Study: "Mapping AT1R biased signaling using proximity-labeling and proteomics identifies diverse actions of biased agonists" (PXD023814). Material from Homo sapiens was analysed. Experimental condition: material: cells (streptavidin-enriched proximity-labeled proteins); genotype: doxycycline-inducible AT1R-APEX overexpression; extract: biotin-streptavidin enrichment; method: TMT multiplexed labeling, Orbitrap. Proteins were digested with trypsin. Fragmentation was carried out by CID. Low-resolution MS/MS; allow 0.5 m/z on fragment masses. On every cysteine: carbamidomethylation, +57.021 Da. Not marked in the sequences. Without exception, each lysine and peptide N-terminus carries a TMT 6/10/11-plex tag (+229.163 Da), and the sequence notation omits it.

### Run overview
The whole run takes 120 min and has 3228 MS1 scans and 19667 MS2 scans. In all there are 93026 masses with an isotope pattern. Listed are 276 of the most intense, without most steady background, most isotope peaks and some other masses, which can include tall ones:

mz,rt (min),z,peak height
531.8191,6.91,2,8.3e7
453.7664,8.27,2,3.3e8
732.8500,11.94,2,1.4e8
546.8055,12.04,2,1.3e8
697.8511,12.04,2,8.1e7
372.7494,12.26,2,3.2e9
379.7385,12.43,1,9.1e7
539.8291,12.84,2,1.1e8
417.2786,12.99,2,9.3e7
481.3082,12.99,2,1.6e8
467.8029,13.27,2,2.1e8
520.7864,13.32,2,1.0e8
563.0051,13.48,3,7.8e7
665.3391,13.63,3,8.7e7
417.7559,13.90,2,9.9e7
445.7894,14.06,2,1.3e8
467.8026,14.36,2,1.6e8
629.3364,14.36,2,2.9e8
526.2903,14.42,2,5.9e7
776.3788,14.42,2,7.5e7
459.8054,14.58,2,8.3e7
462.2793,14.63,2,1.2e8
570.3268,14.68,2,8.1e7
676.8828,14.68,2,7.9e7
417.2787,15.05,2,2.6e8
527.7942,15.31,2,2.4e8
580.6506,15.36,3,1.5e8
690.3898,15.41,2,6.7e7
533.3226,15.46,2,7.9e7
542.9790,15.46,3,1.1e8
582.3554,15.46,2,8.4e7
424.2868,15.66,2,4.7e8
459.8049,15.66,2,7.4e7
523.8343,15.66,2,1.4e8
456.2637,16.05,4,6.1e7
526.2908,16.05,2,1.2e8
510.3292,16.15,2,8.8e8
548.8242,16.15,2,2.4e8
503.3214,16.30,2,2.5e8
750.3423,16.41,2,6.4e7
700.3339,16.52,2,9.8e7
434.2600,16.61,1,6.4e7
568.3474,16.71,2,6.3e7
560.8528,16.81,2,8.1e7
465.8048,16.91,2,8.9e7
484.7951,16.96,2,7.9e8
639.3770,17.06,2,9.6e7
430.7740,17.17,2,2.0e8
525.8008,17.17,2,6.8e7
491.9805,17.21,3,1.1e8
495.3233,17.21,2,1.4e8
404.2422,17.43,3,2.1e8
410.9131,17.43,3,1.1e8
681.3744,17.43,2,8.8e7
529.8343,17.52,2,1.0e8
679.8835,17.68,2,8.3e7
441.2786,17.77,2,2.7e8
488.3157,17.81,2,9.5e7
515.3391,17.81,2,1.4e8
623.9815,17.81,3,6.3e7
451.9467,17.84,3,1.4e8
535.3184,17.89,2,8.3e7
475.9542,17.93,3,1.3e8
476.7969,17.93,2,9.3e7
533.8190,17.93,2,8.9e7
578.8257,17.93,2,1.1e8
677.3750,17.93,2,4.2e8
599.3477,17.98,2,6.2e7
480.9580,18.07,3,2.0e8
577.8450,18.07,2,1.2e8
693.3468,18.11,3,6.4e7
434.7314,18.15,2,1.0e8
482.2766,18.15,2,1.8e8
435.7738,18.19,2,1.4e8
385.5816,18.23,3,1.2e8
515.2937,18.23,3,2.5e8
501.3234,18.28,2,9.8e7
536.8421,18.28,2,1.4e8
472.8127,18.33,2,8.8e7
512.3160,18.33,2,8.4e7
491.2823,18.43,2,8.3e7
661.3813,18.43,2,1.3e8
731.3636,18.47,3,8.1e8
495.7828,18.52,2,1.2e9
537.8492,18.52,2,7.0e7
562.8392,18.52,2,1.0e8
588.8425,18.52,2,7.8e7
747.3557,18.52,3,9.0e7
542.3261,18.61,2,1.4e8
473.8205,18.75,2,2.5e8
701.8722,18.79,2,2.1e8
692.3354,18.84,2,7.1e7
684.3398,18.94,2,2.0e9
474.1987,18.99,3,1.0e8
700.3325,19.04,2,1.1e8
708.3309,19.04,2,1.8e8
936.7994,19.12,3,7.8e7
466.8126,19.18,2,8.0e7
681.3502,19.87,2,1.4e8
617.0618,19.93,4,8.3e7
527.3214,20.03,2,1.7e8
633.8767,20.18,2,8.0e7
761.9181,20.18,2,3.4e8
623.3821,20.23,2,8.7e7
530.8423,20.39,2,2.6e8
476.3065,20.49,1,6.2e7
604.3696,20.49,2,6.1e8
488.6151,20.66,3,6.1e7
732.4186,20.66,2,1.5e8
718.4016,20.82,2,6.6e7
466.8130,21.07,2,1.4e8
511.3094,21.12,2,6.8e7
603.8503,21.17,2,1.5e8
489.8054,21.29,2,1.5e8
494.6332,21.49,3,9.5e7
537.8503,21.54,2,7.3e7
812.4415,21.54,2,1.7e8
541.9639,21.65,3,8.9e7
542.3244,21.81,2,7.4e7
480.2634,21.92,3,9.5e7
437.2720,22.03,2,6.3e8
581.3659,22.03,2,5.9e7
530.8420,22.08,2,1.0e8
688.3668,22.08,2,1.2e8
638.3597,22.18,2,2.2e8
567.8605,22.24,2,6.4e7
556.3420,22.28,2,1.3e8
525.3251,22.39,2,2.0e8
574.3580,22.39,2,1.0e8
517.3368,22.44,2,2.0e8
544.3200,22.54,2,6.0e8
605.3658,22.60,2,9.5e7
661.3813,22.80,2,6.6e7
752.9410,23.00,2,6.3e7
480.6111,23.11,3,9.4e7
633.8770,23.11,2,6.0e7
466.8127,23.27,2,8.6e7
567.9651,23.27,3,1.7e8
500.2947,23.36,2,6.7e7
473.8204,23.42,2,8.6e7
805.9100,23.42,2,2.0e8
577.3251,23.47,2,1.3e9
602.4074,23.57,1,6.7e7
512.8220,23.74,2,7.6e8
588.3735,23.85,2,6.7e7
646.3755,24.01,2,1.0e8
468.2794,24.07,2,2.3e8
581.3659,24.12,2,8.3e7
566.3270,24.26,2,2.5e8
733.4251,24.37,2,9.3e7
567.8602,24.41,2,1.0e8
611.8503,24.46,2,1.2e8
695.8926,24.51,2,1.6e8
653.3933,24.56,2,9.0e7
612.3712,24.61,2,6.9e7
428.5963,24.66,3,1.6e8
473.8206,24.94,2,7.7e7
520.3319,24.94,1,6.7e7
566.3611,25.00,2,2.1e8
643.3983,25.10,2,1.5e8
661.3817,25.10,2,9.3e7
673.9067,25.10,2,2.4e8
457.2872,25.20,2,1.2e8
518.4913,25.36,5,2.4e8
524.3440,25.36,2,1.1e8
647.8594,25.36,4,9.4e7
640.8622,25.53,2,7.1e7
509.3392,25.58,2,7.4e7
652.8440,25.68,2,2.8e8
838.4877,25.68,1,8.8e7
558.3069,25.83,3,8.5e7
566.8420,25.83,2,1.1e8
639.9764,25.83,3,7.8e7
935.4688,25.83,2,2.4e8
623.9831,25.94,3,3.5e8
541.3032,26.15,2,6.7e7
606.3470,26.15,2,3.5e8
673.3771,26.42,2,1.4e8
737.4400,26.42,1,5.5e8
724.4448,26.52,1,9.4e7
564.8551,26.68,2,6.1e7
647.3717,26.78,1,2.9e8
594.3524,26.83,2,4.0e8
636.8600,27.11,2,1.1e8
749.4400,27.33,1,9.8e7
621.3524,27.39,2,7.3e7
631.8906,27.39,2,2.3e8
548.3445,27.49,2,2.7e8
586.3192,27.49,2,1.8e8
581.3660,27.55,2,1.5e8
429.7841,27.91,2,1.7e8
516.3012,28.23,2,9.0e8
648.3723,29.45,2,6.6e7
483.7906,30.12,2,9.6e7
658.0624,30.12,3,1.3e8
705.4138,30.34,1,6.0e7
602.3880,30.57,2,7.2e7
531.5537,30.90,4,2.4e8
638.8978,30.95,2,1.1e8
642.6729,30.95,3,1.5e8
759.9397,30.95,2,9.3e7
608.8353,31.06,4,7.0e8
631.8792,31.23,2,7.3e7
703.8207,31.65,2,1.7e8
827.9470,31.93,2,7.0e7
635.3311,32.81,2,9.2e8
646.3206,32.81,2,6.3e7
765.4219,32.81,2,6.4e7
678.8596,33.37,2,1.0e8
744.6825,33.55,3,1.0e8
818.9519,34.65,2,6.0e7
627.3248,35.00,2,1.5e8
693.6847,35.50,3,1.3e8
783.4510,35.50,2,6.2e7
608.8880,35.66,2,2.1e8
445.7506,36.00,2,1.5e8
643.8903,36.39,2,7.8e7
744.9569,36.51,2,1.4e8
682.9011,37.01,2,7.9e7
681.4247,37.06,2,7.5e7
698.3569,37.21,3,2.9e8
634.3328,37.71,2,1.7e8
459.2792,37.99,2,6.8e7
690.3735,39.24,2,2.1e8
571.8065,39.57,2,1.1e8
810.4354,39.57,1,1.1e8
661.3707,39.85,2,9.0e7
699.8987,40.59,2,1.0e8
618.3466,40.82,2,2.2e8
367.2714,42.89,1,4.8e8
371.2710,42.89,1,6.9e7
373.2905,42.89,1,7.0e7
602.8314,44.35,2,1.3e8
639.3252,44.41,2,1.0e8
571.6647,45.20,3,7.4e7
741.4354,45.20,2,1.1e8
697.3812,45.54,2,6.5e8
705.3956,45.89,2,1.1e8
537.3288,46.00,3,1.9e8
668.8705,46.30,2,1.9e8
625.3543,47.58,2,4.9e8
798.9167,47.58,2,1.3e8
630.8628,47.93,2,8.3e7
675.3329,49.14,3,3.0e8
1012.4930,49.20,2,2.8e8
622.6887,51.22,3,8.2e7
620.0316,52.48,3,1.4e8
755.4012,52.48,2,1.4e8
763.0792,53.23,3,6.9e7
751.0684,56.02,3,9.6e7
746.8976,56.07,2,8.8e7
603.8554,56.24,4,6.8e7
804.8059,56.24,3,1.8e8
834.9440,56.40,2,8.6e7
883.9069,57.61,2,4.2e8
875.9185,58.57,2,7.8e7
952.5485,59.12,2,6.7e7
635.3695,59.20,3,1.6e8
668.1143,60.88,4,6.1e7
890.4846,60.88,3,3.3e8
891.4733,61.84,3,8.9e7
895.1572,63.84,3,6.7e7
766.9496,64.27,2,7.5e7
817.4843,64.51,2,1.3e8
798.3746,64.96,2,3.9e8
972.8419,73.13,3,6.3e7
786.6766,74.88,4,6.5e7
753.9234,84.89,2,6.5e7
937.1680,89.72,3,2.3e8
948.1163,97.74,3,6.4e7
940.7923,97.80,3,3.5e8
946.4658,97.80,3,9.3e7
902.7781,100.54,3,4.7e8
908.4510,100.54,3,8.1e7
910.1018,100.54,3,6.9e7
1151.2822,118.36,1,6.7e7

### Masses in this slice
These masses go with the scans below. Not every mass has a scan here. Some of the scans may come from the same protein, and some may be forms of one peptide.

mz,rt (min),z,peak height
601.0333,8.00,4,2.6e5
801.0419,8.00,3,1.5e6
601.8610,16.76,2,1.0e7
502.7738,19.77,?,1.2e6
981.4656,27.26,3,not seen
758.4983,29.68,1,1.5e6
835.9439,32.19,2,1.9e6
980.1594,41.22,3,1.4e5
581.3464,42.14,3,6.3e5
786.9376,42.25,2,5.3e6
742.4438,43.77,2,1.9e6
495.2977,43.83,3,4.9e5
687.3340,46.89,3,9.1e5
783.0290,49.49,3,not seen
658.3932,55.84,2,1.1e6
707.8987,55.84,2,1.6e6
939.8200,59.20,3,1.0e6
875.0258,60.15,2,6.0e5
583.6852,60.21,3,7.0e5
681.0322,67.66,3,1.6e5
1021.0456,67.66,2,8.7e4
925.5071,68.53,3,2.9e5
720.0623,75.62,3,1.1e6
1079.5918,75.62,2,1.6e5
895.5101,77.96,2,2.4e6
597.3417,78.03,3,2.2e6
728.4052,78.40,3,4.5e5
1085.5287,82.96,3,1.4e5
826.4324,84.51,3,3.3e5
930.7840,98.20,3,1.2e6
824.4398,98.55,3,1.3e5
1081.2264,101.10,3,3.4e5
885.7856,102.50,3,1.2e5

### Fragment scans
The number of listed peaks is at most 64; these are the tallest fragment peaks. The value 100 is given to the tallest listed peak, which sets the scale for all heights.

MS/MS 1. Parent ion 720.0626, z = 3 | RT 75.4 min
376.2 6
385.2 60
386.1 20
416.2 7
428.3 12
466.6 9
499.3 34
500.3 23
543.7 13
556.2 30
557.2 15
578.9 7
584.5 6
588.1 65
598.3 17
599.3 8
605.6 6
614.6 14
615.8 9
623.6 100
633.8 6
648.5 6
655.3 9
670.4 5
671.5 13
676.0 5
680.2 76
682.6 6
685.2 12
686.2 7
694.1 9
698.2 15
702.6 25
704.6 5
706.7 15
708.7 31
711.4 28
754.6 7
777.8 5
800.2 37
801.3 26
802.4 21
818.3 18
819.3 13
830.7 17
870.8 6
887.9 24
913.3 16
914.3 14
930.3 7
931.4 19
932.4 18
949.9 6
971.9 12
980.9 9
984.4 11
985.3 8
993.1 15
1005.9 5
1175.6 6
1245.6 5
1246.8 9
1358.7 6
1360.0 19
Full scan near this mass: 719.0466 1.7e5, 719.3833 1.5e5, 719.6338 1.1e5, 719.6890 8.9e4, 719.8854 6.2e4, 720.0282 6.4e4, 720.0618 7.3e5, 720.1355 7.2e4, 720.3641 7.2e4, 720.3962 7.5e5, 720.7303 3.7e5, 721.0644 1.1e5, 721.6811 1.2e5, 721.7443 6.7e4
Possible peptides:
1) VVAVGYINEAIDEGNPLR	0.99
From: Ras GTPase-activating-like protein IQGAP2 (IQGAP2, Q13576)
Fragment annotation:
m/z 385.2: y3
m/z 386.1: y3 iso1
m/z 428.3: b2
m/z 499.3: b3 or y4
m/z 556.2: y5
m/z 578.9: b9-H2O++
m/z 588.1: b9++
m/z 598.3: b4
m/z 599.3: b4 iso1
m/z 614.6: y11++ or b10-H2O++
m/z 623.6: b10++
m/z 655.3: b5
m/z 680.2: b11++
m/z 685.2: y6
m/z 686.2: y6 iso1
m/z 800.2: y7
m/z 818.3: b6
m/z 830.7: y15++ or b14++
m/z 887.9: b15++
m/z 913.3: y8
m/z 931.4: b7
m/z 984.4: y9
m/z 985.3: y9 iso1
m/z 1245.6: b10
m/z 1358.7: b11

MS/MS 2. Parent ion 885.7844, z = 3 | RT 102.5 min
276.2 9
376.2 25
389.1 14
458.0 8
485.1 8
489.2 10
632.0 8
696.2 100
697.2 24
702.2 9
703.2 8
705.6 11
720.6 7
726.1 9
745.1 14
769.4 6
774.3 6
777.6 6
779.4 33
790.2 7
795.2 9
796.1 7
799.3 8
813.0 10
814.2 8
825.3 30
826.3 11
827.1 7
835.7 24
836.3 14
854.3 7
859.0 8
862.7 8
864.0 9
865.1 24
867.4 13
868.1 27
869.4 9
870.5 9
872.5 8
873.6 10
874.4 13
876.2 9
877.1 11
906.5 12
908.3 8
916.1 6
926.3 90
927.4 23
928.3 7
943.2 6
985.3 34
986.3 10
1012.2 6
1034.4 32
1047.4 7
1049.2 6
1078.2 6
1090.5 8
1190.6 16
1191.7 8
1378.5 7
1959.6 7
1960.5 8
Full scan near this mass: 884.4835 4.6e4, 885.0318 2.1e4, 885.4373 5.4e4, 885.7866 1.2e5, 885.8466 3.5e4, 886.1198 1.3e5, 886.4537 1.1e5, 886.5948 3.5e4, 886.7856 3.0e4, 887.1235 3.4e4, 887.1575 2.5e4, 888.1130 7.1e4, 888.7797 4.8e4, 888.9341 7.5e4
Possible peptides:
1) YFWSIPEEEFLCEPPLITR	0.90
From: Leucine-rich repeat and fibronectin type III domain-containing protein 1 (LRFN1, Q9P244) (or a close relative)
Fragment annotation:
m/z 389.1: y3
m/z 485.1: y4-NH3
m/z 696.2: y6
m/z 697.2: y6 iso1
m/z 705.6: b9++
m/z 726.1: b3
m/z 779.4: b10++
m/z 795.2: b4-H2O
m/z 825.3: y7
m/z 826.3: y7 iso1
m/z 835.7: b11++
m/z 865.1: y14++
m/z 908.3: b5-H2O
m/z 916.1: b12++
m/z 926.3: b5
m/z 927.4: b5 iso1
m/z 985.3: y8
m/z 986.3: y8 iso1
m/z 1190.6: b17++

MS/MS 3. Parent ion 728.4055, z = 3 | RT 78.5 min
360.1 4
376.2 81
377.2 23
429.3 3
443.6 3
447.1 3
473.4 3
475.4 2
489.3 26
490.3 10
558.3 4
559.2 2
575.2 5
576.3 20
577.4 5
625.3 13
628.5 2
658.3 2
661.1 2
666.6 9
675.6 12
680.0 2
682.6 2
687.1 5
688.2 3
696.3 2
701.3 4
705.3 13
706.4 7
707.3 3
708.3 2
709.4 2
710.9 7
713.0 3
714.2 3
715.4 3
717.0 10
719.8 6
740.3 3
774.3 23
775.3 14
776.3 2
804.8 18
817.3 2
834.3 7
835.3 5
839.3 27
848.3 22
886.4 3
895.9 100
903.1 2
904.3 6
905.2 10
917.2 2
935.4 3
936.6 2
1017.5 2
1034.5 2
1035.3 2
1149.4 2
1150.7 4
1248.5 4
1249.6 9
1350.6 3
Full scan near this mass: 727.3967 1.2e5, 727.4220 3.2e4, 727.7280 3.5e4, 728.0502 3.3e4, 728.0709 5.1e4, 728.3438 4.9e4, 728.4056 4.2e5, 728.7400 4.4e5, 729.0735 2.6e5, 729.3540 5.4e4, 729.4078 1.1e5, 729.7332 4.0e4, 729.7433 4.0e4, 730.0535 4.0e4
Possible peptides:
1) FLGNLPYDVTEESIK	0.99
From: Eukaryotic translation initiation factor 4B (EIF4B, P23588)
Fragment annotation:
m/z 376.2: y1
m/z 489.3: y2
m/z 558.3: y3-H2O
m/z 559.2: y3-H2O iso1
m/z 576.3: y3
m/z 577.4: y3 iso1
m/z 625.3: b9++
m/z 675.6: b10++
m/z 705.3: y4
m/z 706.4: y4 iso1
m/z 774.3: b5
m/z 775.3: b5 iso1
m/z 804.8: b12++
m/z 834.3: y5
m/z 848.3: b13++
m/z 935.4: y6
m/z 1248.5: b9

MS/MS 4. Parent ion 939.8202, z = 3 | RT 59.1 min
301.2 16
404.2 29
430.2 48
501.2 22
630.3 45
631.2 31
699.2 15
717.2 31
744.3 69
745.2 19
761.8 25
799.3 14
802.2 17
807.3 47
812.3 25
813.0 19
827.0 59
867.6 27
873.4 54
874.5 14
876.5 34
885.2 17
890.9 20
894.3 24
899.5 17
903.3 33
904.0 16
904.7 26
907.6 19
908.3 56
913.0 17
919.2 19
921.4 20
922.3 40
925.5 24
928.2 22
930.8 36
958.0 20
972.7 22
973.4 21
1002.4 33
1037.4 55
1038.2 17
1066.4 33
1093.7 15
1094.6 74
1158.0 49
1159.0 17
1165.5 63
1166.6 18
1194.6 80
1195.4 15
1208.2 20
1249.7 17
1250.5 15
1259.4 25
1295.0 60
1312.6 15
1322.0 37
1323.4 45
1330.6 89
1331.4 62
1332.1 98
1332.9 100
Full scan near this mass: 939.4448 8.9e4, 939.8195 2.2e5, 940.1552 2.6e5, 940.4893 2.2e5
Possible peptides:
1) AEAESWYQTKYEELQVTAGR	0.99
From: Keratin, type II cytoskeletal 6C (KRT6C, P48668) (or a close relative), a common contaminant
Fragment annotation:
m/z 301.2: b1
m/z 404.2: y4
m/z 430.2: b2
m/z 501.2: b3
m/z 630.3: b4
m/z 699.2: b5-H2O
m/z 717.2: b5
m/z 744.3: y7
m/z 745.2: y7 iso1
m/z 761.8: y11++
m/z 812.3: y12++
m/z 827.0: b10++
m/z 867.6: y13-H2O++
m/z 873.4: y8
m/z 874.5: y8 iso1
m/z 876.5: y13++
m/z 899.5: b11-H2O++
m/z 903.3: b6
m/z 908.3: b11++
m/z 958.0: y14++
m/z 973.4: b12++
m/z 1002.4: y9
m/z 1037.4: b13++
m/z 1066.4: b7
m/z 1094.6: y16++ or b14++
m/z 1158.0: b15++
m/z 1165.5: y10
m/z 1166.6: y10 iso1
m/z 1194.6: y18++ or b8
m/z 1259.4: y19++
m/z 1322.0: b19++

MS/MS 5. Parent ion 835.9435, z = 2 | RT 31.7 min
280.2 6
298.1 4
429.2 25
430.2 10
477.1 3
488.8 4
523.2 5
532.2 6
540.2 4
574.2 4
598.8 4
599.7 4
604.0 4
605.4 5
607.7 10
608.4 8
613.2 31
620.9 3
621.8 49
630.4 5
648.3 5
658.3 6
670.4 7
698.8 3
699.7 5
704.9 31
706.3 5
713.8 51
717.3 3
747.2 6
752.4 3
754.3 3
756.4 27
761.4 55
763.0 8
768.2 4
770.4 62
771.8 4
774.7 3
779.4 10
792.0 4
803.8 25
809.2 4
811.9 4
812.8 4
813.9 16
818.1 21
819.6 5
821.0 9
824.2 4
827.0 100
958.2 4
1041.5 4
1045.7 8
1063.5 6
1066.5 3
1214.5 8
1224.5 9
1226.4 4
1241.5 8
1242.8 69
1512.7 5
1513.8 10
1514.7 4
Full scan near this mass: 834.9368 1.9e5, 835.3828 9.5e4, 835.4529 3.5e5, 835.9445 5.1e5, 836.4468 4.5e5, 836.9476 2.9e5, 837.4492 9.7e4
Relative to scan 4, this peptide measures about 1146.57 Da lighter. The peaks in common include scan 4's b4, b5 and b7.
Possible peptides:
1) AEAESWYQTK	0.98
From: Keratin, type II cytoskeletal 6C (KRT6C, P48668) (or a close relative), a common contaminant
Fragment annotation:
m/z 605.4: y3
m/z 621.8: y8++
m/z 630.4: b4
m/z 717.3: b5
m/z 827.0: precursor-H2O++
m/z 1041.5: y6
m/z 1066.5: b7
m/z 1224.5: y8-NH3
m/z 1241.5: y8

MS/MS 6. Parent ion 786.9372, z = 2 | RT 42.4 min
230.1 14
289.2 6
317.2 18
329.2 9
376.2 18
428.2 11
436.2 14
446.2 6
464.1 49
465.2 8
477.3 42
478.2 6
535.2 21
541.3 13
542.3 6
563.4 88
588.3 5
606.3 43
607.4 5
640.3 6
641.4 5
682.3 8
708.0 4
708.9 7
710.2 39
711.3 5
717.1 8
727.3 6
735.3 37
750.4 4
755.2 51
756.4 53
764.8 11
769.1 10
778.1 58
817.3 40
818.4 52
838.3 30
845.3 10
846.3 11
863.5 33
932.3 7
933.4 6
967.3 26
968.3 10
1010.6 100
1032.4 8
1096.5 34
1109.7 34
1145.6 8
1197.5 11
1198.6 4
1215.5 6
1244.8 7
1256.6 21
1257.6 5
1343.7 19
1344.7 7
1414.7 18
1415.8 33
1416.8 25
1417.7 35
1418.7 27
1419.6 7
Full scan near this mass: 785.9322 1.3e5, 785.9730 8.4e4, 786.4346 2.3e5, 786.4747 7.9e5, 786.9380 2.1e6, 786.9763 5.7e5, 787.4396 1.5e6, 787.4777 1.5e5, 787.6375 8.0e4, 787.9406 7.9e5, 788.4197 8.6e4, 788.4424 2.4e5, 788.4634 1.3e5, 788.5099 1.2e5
Possible peptides:
1) SFVFQEETK	0.99
From: A-kinase anchor protein 12 (AKAP12, Q02952)
Fragment annotation:
m/z 289.2: a1
m/z 317.2: b1
m/z 376.2: y1
m/z 436.2: a2
m/z 446.2: b2-H2O
m/z 464.1: b2
m/z 465.2: b2 iso1
m/z 477.3: y2
m/z 478.2: y2 iso1
m/z 535.2: a3
m/z 563.4: b3
m/z 588.3: y3-H2O
m/z 606.3: y3
m/z 607.4: y3 iso1
m/z 710.2: b4
m/z 711.3: b4 iso1
m/z 735.3: y4
m/z 778.1: precursor-H2O++
m/z 838.3: b5
m/z 845.3: y5-H2O
m/z 846.3: y5-NH3
m/z 863.5: y5
m/z 967.3: b6
m/z 968.3: b6 iso1
m/z 1010.6: y6
m/z 1096.5: b7
m/z 1109.7: y7
m/z 1197.5: b8
m/z 1198.6: b8 iso1
m/z 1256.6: y8
m/z 1257.6: y8 iso1

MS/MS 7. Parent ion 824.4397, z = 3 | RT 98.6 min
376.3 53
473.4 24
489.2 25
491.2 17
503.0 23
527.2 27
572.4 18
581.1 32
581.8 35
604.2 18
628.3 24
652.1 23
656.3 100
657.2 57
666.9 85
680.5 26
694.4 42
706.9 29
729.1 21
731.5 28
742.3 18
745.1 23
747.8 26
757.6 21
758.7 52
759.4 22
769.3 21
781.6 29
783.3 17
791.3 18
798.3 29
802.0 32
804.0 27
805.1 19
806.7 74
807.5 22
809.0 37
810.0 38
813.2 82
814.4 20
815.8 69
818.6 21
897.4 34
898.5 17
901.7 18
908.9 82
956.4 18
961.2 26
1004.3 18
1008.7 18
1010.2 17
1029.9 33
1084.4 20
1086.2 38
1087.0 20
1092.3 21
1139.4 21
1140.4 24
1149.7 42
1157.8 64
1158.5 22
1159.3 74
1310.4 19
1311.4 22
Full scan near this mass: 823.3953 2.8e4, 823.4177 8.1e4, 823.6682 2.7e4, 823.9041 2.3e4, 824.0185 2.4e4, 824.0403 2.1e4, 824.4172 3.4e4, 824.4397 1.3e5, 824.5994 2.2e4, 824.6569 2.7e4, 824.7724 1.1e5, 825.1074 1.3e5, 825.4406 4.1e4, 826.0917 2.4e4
Possible peptides:
1) ALLELQLEPEELYQTFQR, carrying a sodium ion in place of a proton (+21.982 Da) at an undetermined site	0.90
From: Elongation factor 2 (EEF2, P13639)
Fragment annotation:
m/z 527.2: b3
m/z 656.3: b4 or y10++
m/z 694.4: b10++
m/z 731.5: y11++
m/z 758.7: b11++
m/z 769.3: b5
m/z 806.7: b12-H2O++
m/z 815.8: b12++
m/z 818.6: precursor-H2O+++
m/z 897.4: b13++ or b6
m/z 908.9: y14++
m/z 961.2: b14++
m/z 1029.9: y16++
m/z 1084.4: y8
m/z 1086.2: y17++

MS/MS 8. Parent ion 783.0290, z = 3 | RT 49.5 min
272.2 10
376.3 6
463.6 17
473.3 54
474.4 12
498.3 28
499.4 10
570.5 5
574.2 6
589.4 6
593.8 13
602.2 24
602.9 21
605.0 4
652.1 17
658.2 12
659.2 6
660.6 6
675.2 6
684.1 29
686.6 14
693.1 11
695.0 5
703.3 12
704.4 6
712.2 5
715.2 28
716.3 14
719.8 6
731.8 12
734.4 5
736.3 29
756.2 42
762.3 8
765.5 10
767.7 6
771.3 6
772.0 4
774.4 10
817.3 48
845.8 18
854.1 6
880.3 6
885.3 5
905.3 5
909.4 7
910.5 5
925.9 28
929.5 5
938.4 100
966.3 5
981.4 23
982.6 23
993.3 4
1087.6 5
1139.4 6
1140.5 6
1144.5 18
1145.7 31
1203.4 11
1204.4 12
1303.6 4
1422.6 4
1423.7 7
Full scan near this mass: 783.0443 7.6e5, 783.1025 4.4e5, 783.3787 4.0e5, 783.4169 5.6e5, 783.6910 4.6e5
Possible peptides:
1) ISTLGDCYYCVAGCPEPR	0.90
From: Adenylate cyclase type 9 (ADCY9, O60503)
Fragment annotation:
m/z 272.2: y2
m/z 498.3: y4
m/z 499.4: y4 iso1
m/z 605.0: y10++
m/z 652.1: b9++
m/z 658.2: y5
m/z 659.2: y5 iso1
m/z 686.6: y11++
m/z 715.2: y6
m/z 716.3: y6 iso1
m/z 731.8: b10++
m/z 817.3: b12++
m/z 845.8: b13++
m/z 885.3: y8
m/z 1139.4: b8

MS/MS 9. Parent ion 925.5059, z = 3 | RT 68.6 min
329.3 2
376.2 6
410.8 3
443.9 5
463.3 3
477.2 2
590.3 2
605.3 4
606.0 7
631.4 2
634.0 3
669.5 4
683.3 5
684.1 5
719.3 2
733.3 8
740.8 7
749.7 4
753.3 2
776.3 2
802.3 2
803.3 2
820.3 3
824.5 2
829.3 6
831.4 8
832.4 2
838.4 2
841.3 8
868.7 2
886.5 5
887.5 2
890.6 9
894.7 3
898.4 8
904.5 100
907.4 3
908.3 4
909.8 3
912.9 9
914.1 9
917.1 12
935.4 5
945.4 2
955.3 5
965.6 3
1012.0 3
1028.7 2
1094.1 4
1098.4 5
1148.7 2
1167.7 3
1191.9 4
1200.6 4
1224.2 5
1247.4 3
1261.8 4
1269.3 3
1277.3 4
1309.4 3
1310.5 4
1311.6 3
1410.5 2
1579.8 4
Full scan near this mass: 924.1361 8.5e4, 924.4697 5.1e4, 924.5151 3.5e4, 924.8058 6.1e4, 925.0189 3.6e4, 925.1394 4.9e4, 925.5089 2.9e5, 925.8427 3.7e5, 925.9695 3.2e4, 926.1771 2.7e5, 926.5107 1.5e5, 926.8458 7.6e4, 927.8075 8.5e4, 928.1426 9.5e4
Possible peptides:
1) VLSKPPEGVVSEVEM[+15.9949]LSSQER	0.99
From: A-kinase anchor protein 12 (AKAP12, Q02952)
Fragment annotation:
m/z 605.3: b7++
m/z 606.0: y5
m/z 683.3: b9++
m/z 719.3: y6
m/z 776.3: b11++
m/z 841.3: b12++
m/z 886.5: b4
m/z 887.5: b4 iso1
m/z 890.6: b13++
m/z 965.6: b5-H2O
m/z 1310.5: y11
m/z 1311.6: y11 iso1

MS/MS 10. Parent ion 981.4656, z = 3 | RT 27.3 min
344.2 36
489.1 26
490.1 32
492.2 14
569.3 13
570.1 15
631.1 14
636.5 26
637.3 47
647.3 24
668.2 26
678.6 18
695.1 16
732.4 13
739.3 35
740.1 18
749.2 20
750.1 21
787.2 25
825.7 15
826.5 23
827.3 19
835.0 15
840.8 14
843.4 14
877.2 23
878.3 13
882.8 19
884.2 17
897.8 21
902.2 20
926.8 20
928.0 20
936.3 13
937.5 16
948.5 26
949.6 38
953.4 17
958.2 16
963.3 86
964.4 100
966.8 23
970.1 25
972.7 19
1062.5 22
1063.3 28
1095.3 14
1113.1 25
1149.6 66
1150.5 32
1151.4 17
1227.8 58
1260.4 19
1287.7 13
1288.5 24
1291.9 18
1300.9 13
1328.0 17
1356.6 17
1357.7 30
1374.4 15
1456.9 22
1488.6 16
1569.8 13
Possible peptides:
1) NPQVASTWNEVNSHSNAQCVSNNR	0.99
From: Pericentriolar material 1 protein (PCM1, Q15154)
Fragment annotation:
m/z 344.2: b1
m/z 490.1: y4
m/z 569.3: b3
m/z 668.2: b4
m/z 739.3: b5
m/z 740.1: b5 iso1
m/z 749.2: y6
m/z 826.5: b6
m/z 835.0: y22+++
m/z 877.2: y7
m/z 878.3: y7 iso1
m/z 897.8: b14++
m/z 948.5: y8
m/z 1062.5: y9
m/z 1149.6: y10
m/z 1150.5: y10 iso1
m/z 1328.0: b22++
m/z 1356.6: b10
m/z 1569.8: b12

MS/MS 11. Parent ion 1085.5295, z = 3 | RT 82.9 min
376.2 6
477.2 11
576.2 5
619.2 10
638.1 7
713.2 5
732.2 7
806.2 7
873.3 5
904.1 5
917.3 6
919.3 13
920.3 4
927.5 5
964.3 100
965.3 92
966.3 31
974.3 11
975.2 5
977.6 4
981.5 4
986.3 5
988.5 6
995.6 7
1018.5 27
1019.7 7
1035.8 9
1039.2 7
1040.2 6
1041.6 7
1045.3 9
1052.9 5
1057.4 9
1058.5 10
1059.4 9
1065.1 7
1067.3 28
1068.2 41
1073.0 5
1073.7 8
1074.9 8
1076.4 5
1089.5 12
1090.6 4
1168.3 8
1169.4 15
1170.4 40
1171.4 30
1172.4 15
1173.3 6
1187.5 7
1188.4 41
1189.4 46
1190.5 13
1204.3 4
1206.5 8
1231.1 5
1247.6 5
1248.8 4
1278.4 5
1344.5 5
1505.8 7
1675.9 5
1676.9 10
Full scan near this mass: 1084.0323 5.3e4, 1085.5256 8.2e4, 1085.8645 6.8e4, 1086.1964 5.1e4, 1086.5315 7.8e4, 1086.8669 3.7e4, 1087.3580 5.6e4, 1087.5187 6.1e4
Possible peptides:
1) YMNPAIVAPDGFDIIDM[+15.9949]TAGGQINSDQR	0.90
From: Ras GTPase-activating-like protein IQGAP2 (IQGAP2, Q13576)
Fragment annotation:
m/z 619.2: y5
m/z 638.1: b3
m/z 732.2: y6
m/z 806.2: b5
m/z 917.3: y8
m/z 919.3: b6
m/z 920.3: b6 iso1
m/z 974.3: y9
m/z 975.2: y9 iso1
m/z 977.6: y18++
m/z 981.5: b16++
m/z 1018.5: b7
m/z 1019.7: b7 iso1
m/z 1045.3: y10
m/z 1089.5: b8
m/z 1090.6: b8 iso1
m/z 1168.3: y22++
m/z 1169.4: b20++ or b9-NH3
m/z 1505.8: b12

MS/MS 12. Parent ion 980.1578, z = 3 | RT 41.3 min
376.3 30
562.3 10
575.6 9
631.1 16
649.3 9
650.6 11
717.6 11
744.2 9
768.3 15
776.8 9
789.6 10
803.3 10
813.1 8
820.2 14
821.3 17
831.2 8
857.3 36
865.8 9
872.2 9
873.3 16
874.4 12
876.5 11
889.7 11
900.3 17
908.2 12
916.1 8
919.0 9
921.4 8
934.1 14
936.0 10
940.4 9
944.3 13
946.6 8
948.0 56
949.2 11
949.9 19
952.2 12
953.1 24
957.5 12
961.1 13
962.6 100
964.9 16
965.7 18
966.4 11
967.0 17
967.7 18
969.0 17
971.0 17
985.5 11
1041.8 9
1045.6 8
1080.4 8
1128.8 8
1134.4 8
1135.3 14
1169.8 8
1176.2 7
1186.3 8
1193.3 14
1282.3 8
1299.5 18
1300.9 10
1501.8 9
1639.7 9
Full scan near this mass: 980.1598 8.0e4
Possible peptides:
1) ATTQLIQSNLSNNMNNGSGDSGEK	0.99
From: Roundabout homolog 1 (ROBO1, Q9Y6N7)
Fragment annotation:
m/z 376.3: y1
m/z 562.3: y3
m/z 631.1: b4
m/z 649.3: y4
m/z 744.2: b5
m/z 776.8: y13++
m/z 803.3: y6-H2O
m/z 820.2: y14++
m/z 821.3: y6
m/z 857.3: b6
m/z 873.3: b14++
m/z 908.2: y7
m/z 921.4: b15-H2O++
m/z 934.1: y16++
m/z 985.5: b7
m/z 1041.8: y18++
m/z 1176.2: y10-NH3
m/z 1186.3: b9
m/z 1193.3: y10
m/z 1282.3: b23++
m/z 1299.5: b10
m/z 1639.7: y14

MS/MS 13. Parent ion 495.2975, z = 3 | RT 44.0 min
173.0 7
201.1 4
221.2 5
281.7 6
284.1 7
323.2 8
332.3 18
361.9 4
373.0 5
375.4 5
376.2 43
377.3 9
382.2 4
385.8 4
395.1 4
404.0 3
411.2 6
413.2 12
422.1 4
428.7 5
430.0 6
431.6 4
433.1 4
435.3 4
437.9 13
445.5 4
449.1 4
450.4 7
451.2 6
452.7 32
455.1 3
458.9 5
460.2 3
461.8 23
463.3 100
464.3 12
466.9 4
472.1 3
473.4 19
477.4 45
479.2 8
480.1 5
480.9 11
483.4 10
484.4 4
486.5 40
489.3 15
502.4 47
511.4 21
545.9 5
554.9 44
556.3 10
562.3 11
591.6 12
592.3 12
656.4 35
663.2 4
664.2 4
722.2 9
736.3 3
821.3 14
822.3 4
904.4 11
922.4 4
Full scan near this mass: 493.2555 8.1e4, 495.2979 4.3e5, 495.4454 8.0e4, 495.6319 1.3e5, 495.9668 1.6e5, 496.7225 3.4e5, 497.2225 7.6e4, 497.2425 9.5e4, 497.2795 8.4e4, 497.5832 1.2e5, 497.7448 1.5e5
Possible peptides:
1) YTDLVTVSK	0.99
From: Ras GTPase-activating-like protein IQGAP2 (IQGAP2, Q13576)
Fragment annotation:
m/z 332.3: y4++
m/z 376.2: y1
m/z 377.3: y1 iso1
m/z 411.2: b5++
m/z 452.7: b6-H2O++
m/z 461.8: b6++
m/z 463.3: y2
m/z 464.3: y2 iso1
m/z 489.3: precursor-H2O+++
m/z 502.4: b7-H2O++
m/z 511.4: b7++
m/z 554.9: b8++
m/z 562.3: y3
m/z 663.2: y4
m/z 722.2: b4
m/z 821.3: b5
m/z 822.3: b5 iso1
m/z 904.4: b6-H2O
m/z 922.4: b6

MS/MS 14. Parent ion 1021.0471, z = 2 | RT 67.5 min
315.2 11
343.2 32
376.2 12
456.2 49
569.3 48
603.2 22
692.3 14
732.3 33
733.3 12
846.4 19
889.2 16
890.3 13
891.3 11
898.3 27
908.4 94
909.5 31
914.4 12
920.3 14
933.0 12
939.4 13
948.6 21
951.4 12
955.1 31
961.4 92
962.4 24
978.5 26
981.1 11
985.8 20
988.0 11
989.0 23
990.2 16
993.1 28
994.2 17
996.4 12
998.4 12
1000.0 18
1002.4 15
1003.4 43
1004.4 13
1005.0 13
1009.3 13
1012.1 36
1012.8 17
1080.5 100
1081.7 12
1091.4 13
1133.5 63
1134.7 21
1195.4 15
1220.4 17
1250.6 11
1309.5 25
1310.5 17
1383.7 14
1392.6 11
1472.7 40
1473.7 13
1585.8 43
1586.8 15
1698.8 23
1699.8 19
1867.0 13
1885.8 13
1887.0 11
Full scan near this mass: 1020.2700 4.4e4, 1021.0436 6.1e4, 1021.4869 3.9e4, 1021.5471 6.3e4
Possible peptides:
1) LILYNDGDSLQYIER	0.99
From: Serine/threonine-protein kinase PLK1 (PLK1, P53350)
Fragment annotation:
m/z 315.2: a1
m/z 343.2: b1
m/z 456.2: b2
m/z 569.3: b3
m/z 732.3: b4
m/z 733.3: b4 iso1
m/z 846.4: b5
m/z 908.4: y7
m/z 909.5: y7 iso1
m/z 961.4: b6
m/z 962.4: b6 iso1
m/z 1012.1: precursor-H2O++
m/z 1080.5: y9
m/z 1133.5: b8
m/z 1195.4: y10
m/z 1220.4: b9
m/z 1309.5: y11
m/z 1310.5: y11 iso1
m/z 1472.7: y12
m/z 1473.7: y12 iso1
m/z 1585.8: y13
m/z 1586.8: y13 iso1
m/z 1698.8: y14
m/z 1699.8: y14 iso1
m/z 1867.0: b14

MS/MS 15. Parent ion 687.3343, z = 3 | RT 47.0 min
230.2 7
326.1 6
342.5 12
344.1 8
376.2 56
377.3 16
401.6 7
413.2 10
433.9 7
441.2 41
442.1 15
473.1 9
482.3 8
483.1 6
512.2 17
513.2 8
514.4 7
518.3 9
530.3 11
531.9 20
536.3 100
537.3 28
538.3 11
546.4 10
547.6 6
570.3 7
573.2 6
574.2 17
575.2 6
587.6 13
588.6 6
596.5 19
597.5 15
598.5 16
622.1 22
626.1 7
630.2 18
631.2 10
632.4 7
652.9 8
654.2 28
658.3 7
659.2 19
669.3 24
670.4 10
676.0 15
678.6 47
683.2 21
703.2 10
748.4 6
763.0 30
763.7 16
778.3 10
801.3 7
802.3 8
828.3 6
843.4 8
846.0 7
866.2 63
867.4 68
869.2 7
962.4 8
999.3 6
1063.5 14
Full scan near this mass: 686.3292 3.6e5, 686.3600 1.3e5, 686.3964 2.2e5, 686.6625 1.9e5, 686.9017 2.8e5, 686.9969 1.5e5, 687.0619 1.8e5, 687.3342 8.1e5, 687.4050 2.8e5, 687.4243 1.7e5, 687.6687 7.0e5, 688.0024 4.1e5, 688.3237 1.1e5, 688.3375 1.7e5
Possible peptides:
1) NPM[+15.9949]DYPVEDAFCK	0.99
From: Retinoic acid-induced protein 3 (GPRC5A, Q8NFJ5)
Fragment annotation:
m/z 344.1: b1
m/z 376.2: y1
m/z 377.3: y1 iso1
m/z 413.2: a2
m/z 441.2: b2
m/z 442.1: b2 iso1
m/z 473.1: b6-H2O++
m/z 482.3: b6++
m/z 518.3: y2-H2O
m/z 531.9: b7++
m/z 536.3: y2
m/z 537.3: y2 iso1
m/z 596.5: b8++
m/z 683.2: y3
m/z 703.2: b4
m/z 763.0: b11++
m/z 801.3: y11-H2O++
m/z 866.2: b5
m/z 869.2: y5

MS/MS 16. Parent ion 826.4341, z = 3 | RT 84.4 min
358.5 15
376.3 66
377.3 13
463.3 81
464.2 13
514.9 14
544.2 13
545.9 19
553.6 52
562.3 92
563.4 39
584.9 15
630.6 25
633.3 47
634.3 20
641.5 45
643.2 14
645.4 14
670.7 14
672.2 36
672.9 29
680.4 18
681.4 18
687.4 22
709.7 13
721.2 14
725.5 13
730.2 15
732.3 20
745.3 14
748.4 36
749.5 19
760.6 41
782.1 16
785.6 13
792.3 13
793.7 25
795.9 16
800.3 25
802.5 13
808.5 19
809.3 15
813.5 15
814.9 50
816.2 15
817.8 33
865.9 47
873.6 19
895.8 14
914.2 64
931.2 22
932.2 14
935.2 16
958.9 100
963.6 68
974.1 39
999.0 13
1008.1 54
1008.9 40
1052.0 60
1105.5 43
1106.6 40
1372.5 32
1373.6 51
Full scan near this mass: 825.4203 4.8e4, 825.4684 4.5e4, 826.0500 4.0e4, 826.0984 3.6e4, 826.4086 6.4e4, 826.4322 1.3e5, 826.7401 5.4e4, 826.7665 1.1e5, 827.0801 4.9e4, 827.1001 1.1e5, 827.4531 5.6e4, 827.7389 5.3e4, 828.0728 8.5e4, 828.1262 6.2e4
Possible peptides:
1) QEEAEDPACIPIFWVSK	0.99
From: Serine/threonine-protein kinase PLK1 (PLK1, P53350)
Fragment annotation:
m/z 376.3: y1
m/z 377.3: y1 iso1
m/z 463.3: y2
m/z 464.2: y2 iso1
m/z 562.3: y3
m/z 563.4: y3 iso1
m/z 725.5: y10++
m/z 748.4: y4
m/z 749.5: y4 iso1
m/z 792.3: b12++
m/z 816.2: b5
m/z 865.9: b13++
m/z 895.8: y13++
m/z 931.2: b6 or y14++
m/z 958.9: b14++
m/z 999.0: b15-H2O++
m/z 1008.1: b15++
m/z 1052.0: b16++
m/z 1105.5: y7
m/z 1372.5: b10

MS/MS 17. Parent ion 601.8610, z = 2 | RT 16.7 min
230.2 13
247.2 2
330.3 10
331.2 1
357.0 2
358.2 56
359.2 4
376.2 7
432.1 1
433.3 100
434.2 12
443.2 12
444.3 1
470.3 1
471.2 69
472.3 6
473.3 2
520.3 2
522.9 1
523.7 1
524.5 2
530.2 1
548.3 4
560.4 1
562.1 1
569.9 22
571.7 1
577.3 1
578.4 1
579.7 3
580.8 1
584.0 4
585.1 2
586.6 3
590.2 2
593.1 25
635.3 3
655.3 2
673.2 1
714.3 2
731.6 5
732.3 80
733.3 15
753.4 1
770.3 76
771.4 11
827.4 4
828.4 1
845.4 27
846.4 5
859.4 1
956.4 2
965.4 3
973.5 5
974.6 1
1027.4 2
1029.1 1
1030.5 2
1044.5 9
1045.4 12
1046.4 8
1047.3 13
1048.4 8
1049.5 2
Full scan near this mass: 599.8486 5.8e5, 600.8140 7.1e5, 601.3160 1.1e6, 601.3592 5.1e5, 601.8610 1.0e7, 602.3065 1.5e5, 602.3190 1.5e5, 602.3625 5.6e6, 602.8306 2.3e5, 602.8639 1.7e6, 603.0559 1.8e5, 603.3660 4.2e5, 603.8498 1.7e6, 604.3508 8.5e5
Possible peptides:
1) QLPSDGK	0.99
From: ATP-binding cassette sub-family C member 4 (ABCC4, O15439)
Fragment annotation:
m/z 330.3: a1
m/z 358.2: b1
m/z 376.2: y1
m/z 433.3: y2
m/z 434.2: y2 iso1
m/z 443.2: a2
m/z 471.2: b2
m/z 472.3: b2 iso1
m/z 548.3: y3
m/z 593.1: precursor-H2O++
m/z 635.3: y4
m/z 655.3: b4
m/z 732.3: y5
m/z 733.3: y5 iso1
m/z 770.3: b5
m/z 771.4: b5 iso1
m/z 827.4: b6
m/z 845.4: y6
m/z 846.4: y6 iso1

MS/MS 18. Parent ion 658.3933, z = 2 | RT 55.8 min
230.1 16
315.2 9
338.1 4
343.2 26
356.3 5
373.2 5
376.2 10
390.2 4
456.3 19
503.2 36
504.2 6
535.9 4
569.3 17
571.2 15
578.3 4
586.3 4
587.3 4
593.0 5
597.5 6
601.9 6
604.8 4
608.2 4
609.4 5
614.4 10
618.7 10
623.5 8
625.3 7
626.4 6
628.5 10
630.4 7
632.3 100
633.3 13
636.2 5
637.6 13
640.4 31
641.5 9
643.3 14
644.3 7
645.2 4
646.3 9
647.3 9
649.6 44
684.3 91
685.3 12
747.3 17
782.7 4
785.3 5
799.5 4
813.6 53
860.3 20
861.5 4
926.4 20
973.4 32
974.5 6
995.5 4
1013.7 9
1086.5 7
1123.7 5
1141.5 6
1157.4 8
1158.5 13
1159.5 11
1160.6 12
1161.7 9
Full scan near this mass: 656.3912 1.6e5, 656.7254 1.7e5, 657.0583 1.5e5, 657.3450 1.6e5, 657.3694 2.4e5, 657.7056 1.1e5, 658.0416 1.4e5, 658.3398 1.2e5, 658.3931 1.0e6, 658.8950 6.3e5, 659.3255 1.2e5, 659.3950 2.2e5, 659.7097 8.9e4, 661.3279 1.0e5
Possible peptides:
1) LLLDEISQR	0.99
From: ATP-binding cassette sub-family C member 4 (ABCC4, O15439)
Fragment annotation:
m/z 315.2: a1
m/z 343.2: b1
m/z 373.2: y3-NH3
m/z 390.2: y3
m/z 456.3: b2
m/z 503.2: y4
m/z 504.2: y4 iso1
m/z 569.3: b3
m/z 632.3: y5
m/z 633.3: y5 iso1
m/z 649.6: precursor-H2O++
m/z 684.3: b4
m/z 685.3: b4 iso1
m/z 747.3: y6
m/z 813.6: b5
m/z 860.3: y7
m/z 861.5: y7 iso1
m/z 926.4: b6
m/z 973.4: y8
m/z 974.5: y8 iso1
m/z 995.5: b7-H2O
m/z 1013.7: b7
m/z 1123.7: b8-H2O
m/z 1141.5: b8

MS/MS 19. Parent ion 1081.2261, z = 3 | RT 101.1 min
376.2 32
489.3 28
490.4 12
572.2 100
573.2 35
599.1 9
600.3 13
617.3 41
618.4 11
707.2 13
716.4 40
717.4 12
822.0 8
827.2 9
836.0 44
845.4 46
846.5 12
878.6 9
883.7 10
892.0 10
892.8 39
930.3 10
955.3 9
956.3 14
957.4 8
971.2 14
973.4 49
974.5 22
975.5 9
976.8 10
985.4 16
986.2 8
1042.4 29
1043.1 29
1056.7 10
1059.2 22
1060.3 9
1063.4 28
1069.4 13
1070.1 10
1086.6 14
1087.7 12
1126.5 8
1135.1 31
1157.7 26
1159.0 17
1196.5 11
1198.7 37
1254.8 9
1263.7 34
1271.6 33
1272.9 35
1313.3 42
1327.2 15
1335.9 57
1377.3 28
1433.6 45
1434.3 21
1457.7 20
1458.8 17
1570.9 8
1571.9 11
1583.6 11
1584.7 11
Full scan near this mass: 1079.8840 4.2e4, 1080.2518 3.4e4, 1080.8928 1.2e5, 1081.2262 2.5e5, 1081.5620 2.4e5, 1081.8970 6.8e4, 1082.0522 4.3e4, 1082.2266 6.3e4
Possible peptides:
1) NLDPFNEHTDEELWN[+0.9840]ALQEVQLK	0.85
2) something else	0.15
From: ATP-binding cassette sub-family C member 4 (ABCC4, O15439)
Fragment annotation:
m/z 376.2: y1
m/z 489.3: y2
m/z 490.4: y2 iso1
m/z 572.2: b3
m/z 573.2: b3 iso1
m/z 600.3: y3-NH3
m/z 617.3: y3
m/z 618.4: y3 iso1
m/z 707.2: b10++
m/z 716.4: y4
m/z 717.4: y4 iso1
m/z 836.0: b12++
m/z 845.4: y5
m/z 846.5: y5 iso1
m/z 892.8: b13++
m/z 930.3: b6
m/z 973.4: y6
m/z 974.5: y6 iso1
m/z 985.4: b14++
m/z 1042.4: b7-NH3
m/z 1043.1: b15++
m/z 1086.6: y7
m/z 1087.7: y7 iso1
m/z 1135.1: b17++
m/z 1157.7: y8
m/z 1196.5: b8
m/z 1198.7: b18++
m/z 1263.7: b19++
m/z 1313.3: b20++
m/z 1335.9: y20++
m/z 1377.3: b21++
m/z 1433.6: b22++
m/z 1571.9: y11

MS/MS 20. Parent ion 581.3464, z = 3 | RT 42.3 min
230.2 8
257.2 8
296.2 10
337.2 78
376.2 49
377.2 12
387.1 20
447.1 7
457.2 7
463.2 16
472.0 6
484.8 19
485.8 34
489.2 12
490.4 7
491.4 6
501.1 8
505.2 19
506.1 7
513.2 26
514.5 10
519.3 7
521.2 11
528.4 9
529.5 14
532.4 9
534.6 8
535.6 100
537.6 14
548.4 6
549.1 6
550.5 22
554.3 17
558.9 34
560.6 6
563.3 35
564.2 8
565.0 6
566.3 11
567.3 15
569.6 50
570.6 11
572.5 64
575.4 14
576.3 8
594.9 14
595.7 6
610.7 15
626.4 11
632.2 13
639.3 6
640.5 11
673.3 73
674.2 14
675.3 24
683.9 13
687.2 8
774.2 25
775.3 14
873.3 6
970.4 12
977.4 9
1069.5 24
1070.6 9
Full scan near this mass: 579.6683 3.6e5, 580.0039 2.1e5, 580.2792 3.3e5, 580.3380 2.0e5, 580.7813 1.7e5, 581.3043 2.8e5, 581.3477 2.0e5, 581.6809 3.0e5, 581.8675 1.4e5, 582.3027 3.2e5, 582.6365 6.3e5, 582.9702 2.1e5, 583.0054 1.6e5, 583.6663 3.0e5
Possible peptides:
1) VQPGYPVVPAEK	0.98
From: A-kinase anchor protein 1, mitochondrial (AKAP1, Q92667)
Fragment annotation:
m/z 337.2: y4++
m/z 376.2: y1
m/z 377.2: y1 iso1
m/z 457.2: b2
m/z 484.8: y7++
m/z 485.8: b7++
m/z 505.2: y2
m/z 506.1: y2 iso1
m/z 535.6: b8++
m/z 554.3: b3
m/z 566.3: y8++
m/z 594.9: y9++
m/z 673.3: y4
m/z 674.2: y4 iso1
m/z 683.9: b11++
m/z 774.2: b5
m/z 775.3: b5 iso1
m/z 970.4: b7
m/z 1069.5: b8
m/z 1070.6: b8 iso1

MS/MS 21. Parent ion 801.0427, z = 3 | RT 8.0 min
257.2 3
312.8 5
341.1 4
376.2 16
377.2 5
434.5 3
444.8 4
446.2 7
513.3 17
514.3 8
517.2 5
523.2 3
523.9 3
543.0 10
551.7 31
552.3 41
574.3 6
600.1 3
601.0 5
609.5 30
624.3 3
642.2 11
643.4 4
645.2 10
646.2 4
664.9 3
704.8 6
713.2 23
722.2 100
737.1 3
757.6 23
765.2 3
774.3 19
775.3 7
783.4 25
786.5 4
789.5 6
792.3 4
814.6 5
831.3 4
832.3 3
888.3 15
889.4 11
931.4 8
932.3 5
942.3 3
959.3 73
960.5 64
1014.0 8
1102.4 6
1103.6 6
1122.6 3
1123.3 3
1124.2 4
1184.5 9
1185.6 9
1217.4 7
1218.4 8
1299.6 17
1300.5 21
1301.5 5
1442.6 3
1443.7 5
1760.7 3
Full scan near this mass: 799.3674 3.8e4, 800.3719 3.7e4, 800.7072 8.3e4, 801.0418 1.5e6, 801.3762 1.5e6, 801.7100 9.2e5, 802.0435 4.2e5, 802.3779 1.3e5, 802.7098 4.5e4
Possible peptides:
1) SEAGAEGGAPQN[+0.9840]GCQDEHK	0.98
From: Adenylate cyclase type 9 (ADCY9, O60503)
Fragment annotation:
m/z 257.2: y2++
m/z 376.2: y1
m/z 377.2: y1 iso1
m/z 446.2: b2
m/z 513.3: y2
m/z 517.2: b3
m/z 523.2: y6++
m/z 551.7: y7++
m/z 574.3: b4
m/z 609.5: y8++ or y15+++
m/z 624.3: y3-H2O
m/z 642.2: y3
m/z 643.4: y3 iso1
m/z 645.2: b5
m/z 646.2: b5 iso1
m/z 713.2: y10-NH3++ or y10-H2O++
m/z 722.2: y10++
m/z 757.6: y11++
m/z 774.3: b6
m/z 775.3: b6 iso1
m/z 831.3: b7
m/z 832.3: b7 iso1
m/z 888.3: b8
m/z 931.4: a9
m/z 959.3: b9
m/z 1102.4: y7
m/z 1184.5: b11
m/z 1217.4: y8
m/z 1299.6: b12
m/z 1442.6: y10

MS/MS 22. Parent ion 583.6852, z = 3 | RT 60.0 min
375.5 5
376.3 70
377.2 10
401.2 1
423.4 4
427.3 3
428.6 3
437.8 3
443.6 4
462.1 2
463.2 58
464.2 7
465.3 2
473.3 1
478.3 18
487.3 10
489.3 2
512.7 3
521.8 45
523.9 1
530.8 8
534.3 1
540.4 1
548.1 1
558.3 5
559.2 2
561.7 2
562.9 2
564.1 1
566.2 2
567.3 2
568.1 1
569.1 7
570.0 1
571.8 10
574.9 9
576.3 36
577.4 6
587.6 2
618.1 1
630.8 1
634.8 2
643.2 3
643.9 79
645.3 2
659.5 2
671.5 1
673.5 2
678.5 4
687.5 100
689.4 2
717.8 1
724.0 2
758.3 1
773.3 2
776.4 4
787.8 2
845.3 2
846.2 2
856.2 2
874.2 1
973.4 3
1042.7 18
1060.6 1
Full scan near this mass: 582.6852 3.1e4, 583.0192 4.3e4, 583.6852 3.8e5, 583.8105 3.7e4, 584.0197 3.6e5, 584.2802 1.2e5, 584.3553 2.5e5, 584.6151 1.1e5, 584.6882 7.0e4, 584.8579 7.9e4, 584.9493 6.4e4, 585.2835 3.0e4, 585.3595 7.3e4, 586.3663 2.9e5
Possible peptides:
1) EVSVETVSILSK	0.99
From: A-kinase anchor protein 12 (AKAP12, Q02952)
Fragment annotation:
m/z 376.3: y1
m/z 377.2: y1 iso1
m/z 437.8: b6++
m/z 463.2: y2
m/z 464.2: y2 iso1
m/z 478.3: b7-H2O++
m/z 487.3: b7++
m/z 521.8: b8-H2O++
m/z 530.8: b8++
m/z 558.3: y3-H2O
m/z 559.2: y3-H2O iso1
m/z 576.3: y3
m/z 577.4: y3 iso1
m/z 643.9: b10++
m/z 687.5: b11++
m/z 689.4: y4
m/z 773.3: b5
m/z 776.4: y5
m/z 973.4: b7

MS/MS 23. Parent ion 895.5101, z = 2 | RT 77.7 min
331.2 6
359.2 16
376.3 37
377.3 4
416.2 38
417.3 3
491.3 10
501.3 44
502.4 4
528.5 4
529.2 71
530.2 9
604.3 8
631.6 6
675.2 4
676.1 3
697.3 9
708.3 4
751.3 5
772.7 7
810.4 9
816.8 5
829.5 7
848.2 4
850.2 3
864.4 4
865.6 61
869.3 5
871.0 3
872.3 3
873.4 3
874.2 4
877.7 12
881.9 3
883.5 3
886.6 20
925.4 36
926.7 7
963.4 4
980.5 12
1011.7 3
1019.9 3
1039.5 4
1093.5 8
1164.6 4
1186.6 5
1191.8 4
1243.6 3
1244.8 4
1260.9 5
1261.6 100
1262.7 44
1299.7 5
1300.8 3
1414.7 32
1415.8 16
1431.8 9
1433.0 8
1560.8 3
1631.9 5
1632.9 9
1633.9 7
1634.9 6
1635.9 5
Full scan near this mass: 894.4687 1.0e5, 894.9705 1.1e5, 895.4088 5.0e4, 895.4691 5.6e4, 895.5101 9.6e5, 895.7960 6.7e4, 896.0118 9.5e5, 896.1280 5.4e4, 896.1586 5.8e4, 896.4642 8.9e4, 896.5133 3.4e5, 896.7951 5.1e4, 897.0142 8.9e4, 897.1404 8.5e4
Possible peptides:
1) EGIPALDNFLDK	0.99
From: Elongation factor 2 (EEF2, P13639)
Fragment annotation:
m/z 331.2: a1
m/z 359.2: b1
m/z 376.3: y1
m/z 377.3: y1 iso1
m/z 416.2: b2
m/z 417.3: b2 iso1
m/z 491.3: y2
m/z 501.3: a3
m/z 529.2: b3
m/z 530.2: b3 iso1
m/z 604.3: y3
m/z 697.3: b5
m/z 751.3: y4
m/z 810.4: b6
m/z 865.6: y5
m/z 886.6: precursor-H2O++
m/z 925.4: b7
m/z 963.4: y6-NH3
m/z 980.5: y6
m/z 1039.5: b8
m/z 1093.5: y7
m/z 1164.6: y8
m/z 1186.6: b9
m/z 1243.6: y9-H2O
m/z 1261.6: y9
m/z 1262.7: y9 iso1
m/z 1299.7: b10
m/z 1300.8: b10 iso1
m/z 1414.7: b11
m/z 1415.8: b11 iso1
m/z 1431.8: y11
m/z 1433.0: y11 iso1

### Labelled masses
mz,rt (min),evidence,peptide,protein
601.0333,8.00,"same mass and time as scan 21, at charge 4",SEAGAEGGAPQN[+0.9840]GCQDEHK,ADCY9
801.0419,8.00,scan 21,SEAGAEGGAPQN[+0.9840]GCQDEHK,ADCY9
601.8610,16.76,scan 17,QLPSDGK,ABCC4
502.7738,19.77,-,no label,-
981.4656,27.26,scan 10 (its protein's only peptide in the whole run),NPQVASTWNEVNSHSNAQCVSNNR,PCM1 (rests on one peptide)
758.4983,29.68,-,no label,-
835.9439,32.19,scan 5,AEAESWYQTK,"KRT6C (or a close relative), a contaminant"
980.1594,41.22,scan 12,ATTQLIQSNLSNNMNNGSGDSGEK,ROBO1
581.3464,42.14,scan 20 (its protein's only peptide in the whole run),VQPGYPVVPAEK,AKAP1 (rests on one peptide)
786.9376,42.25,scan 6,SFVFQEETK,AKAP12
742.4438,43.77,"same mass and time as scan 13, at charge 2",YTDLVTVSK,IQGAP2
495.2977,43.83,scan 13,YTDLVTVSK,IQGAP2
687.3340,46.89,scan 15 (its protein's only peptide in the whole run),NPM[+15.9949]DYPVEDAFCK,GPRC5A (rests on one peptide)
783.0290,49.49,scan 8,ISTLGDCYYCVAGCPEPR,ADCY9
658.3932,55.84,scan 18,LLLDEISQR,ABCC4
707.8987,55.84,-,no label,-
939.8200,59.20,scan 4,AEAESWYQTKYEELQVTAGR,"KRT6C (or a close relative), a contaminant"
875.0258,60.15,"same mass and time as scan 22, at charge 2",EVSVETVSILSK,AKAP12
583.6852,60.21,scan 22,EVSVETVSILSK,AKAP12
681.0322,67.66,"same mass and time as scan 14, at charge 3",LILYNDGDSLQYIER,PLK1
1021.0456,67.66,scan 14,LILYNDGDSLQYIER,PLK1
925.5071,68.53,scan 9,VLSKPPEGVVSEVEM[+15.9949]LSSQER,AKAP12
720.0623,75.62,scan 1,VVAVGYINEAIDEGNPLR,IQGAP2
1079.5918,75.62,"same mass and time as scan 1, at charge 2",VVAVGYINEAIDEGNPLR,IQGAP2
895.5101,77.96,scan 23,EGIPALDNFLDK,EEF2
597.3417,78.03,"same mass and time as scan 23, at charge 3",EGIPALDNFLDK,EEF2
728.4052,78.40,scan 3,FLGNLPYDVTEESIK,EIF4B
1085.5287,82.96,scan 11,YMNPAIVAPDGFDIIDM[+15.9949]TAGGQINSDQR,IQGAP2
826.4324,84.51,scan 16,QEEAEDPACIPIFWVSK,PLK1
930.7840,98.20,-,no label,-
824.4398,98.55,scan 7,"ALLELQLEPEELYQTFQR plus a sodium ion in place of a proton (+21.982 Da), site not determined",EEF2
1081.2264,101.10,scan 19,NLDPFNEHTDEELWN[+0.9840]ALQEVQLK,ABCC4
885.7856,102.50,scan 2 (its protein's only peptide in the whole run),YFWSIPEEEFLCEPPLITR,LRFN1 (or a close relative) (rests on one peptide)

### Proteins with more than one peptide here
- Scans 1, 11 and 13: 3 peptides of Ras GTPase-activating-like protein IQGAP2 (IQGAP2, Q13576). These scans cover residues 454-471, 1108-1135 and 1197-1205 of its 1575 residues.
- Scans 4 and 5: 2 peptides of Keratin, type II cytoskeletal 6C (KRT6C, P48668), a common contaminant. These scans cover residues 350-369 of its 564 residues. Each could also come from a close relative.
- Scans 6, 9 and 22: 3 peptides of A-kinase anchor protein 12 (AKAP12, Q02952). These scans cover residues 488-508, 1226-1234 and 1249-1260 of its 1782 residues.
- Scans 7 and 23: 2 peptides of Elongation factor 2 (EEF2, P13639). These scans cover residues 163-180 and 846-857 of its 858 residues.
- Scans 8 and 21: 2 peptides of Adenylate cyclase type 9 (ADCY9, O60503). These scans cover residues 438-455 and 641-659 of its 1353 residues.
- Scans 14 and 16: 2 peptides of Serine/threonine-protein kinase PLK1 (PLK1, P53350). These scans cover residues 397-413 and 442-456 of its 603 residues.
- Scans 17, 18 and 19: 3 peptides of ATP-binding cassette sub-family C member 4 (ABCC4, O15439). These scans cover residues 390-398, 401-407 and 1134-1156 of its 1325 residues.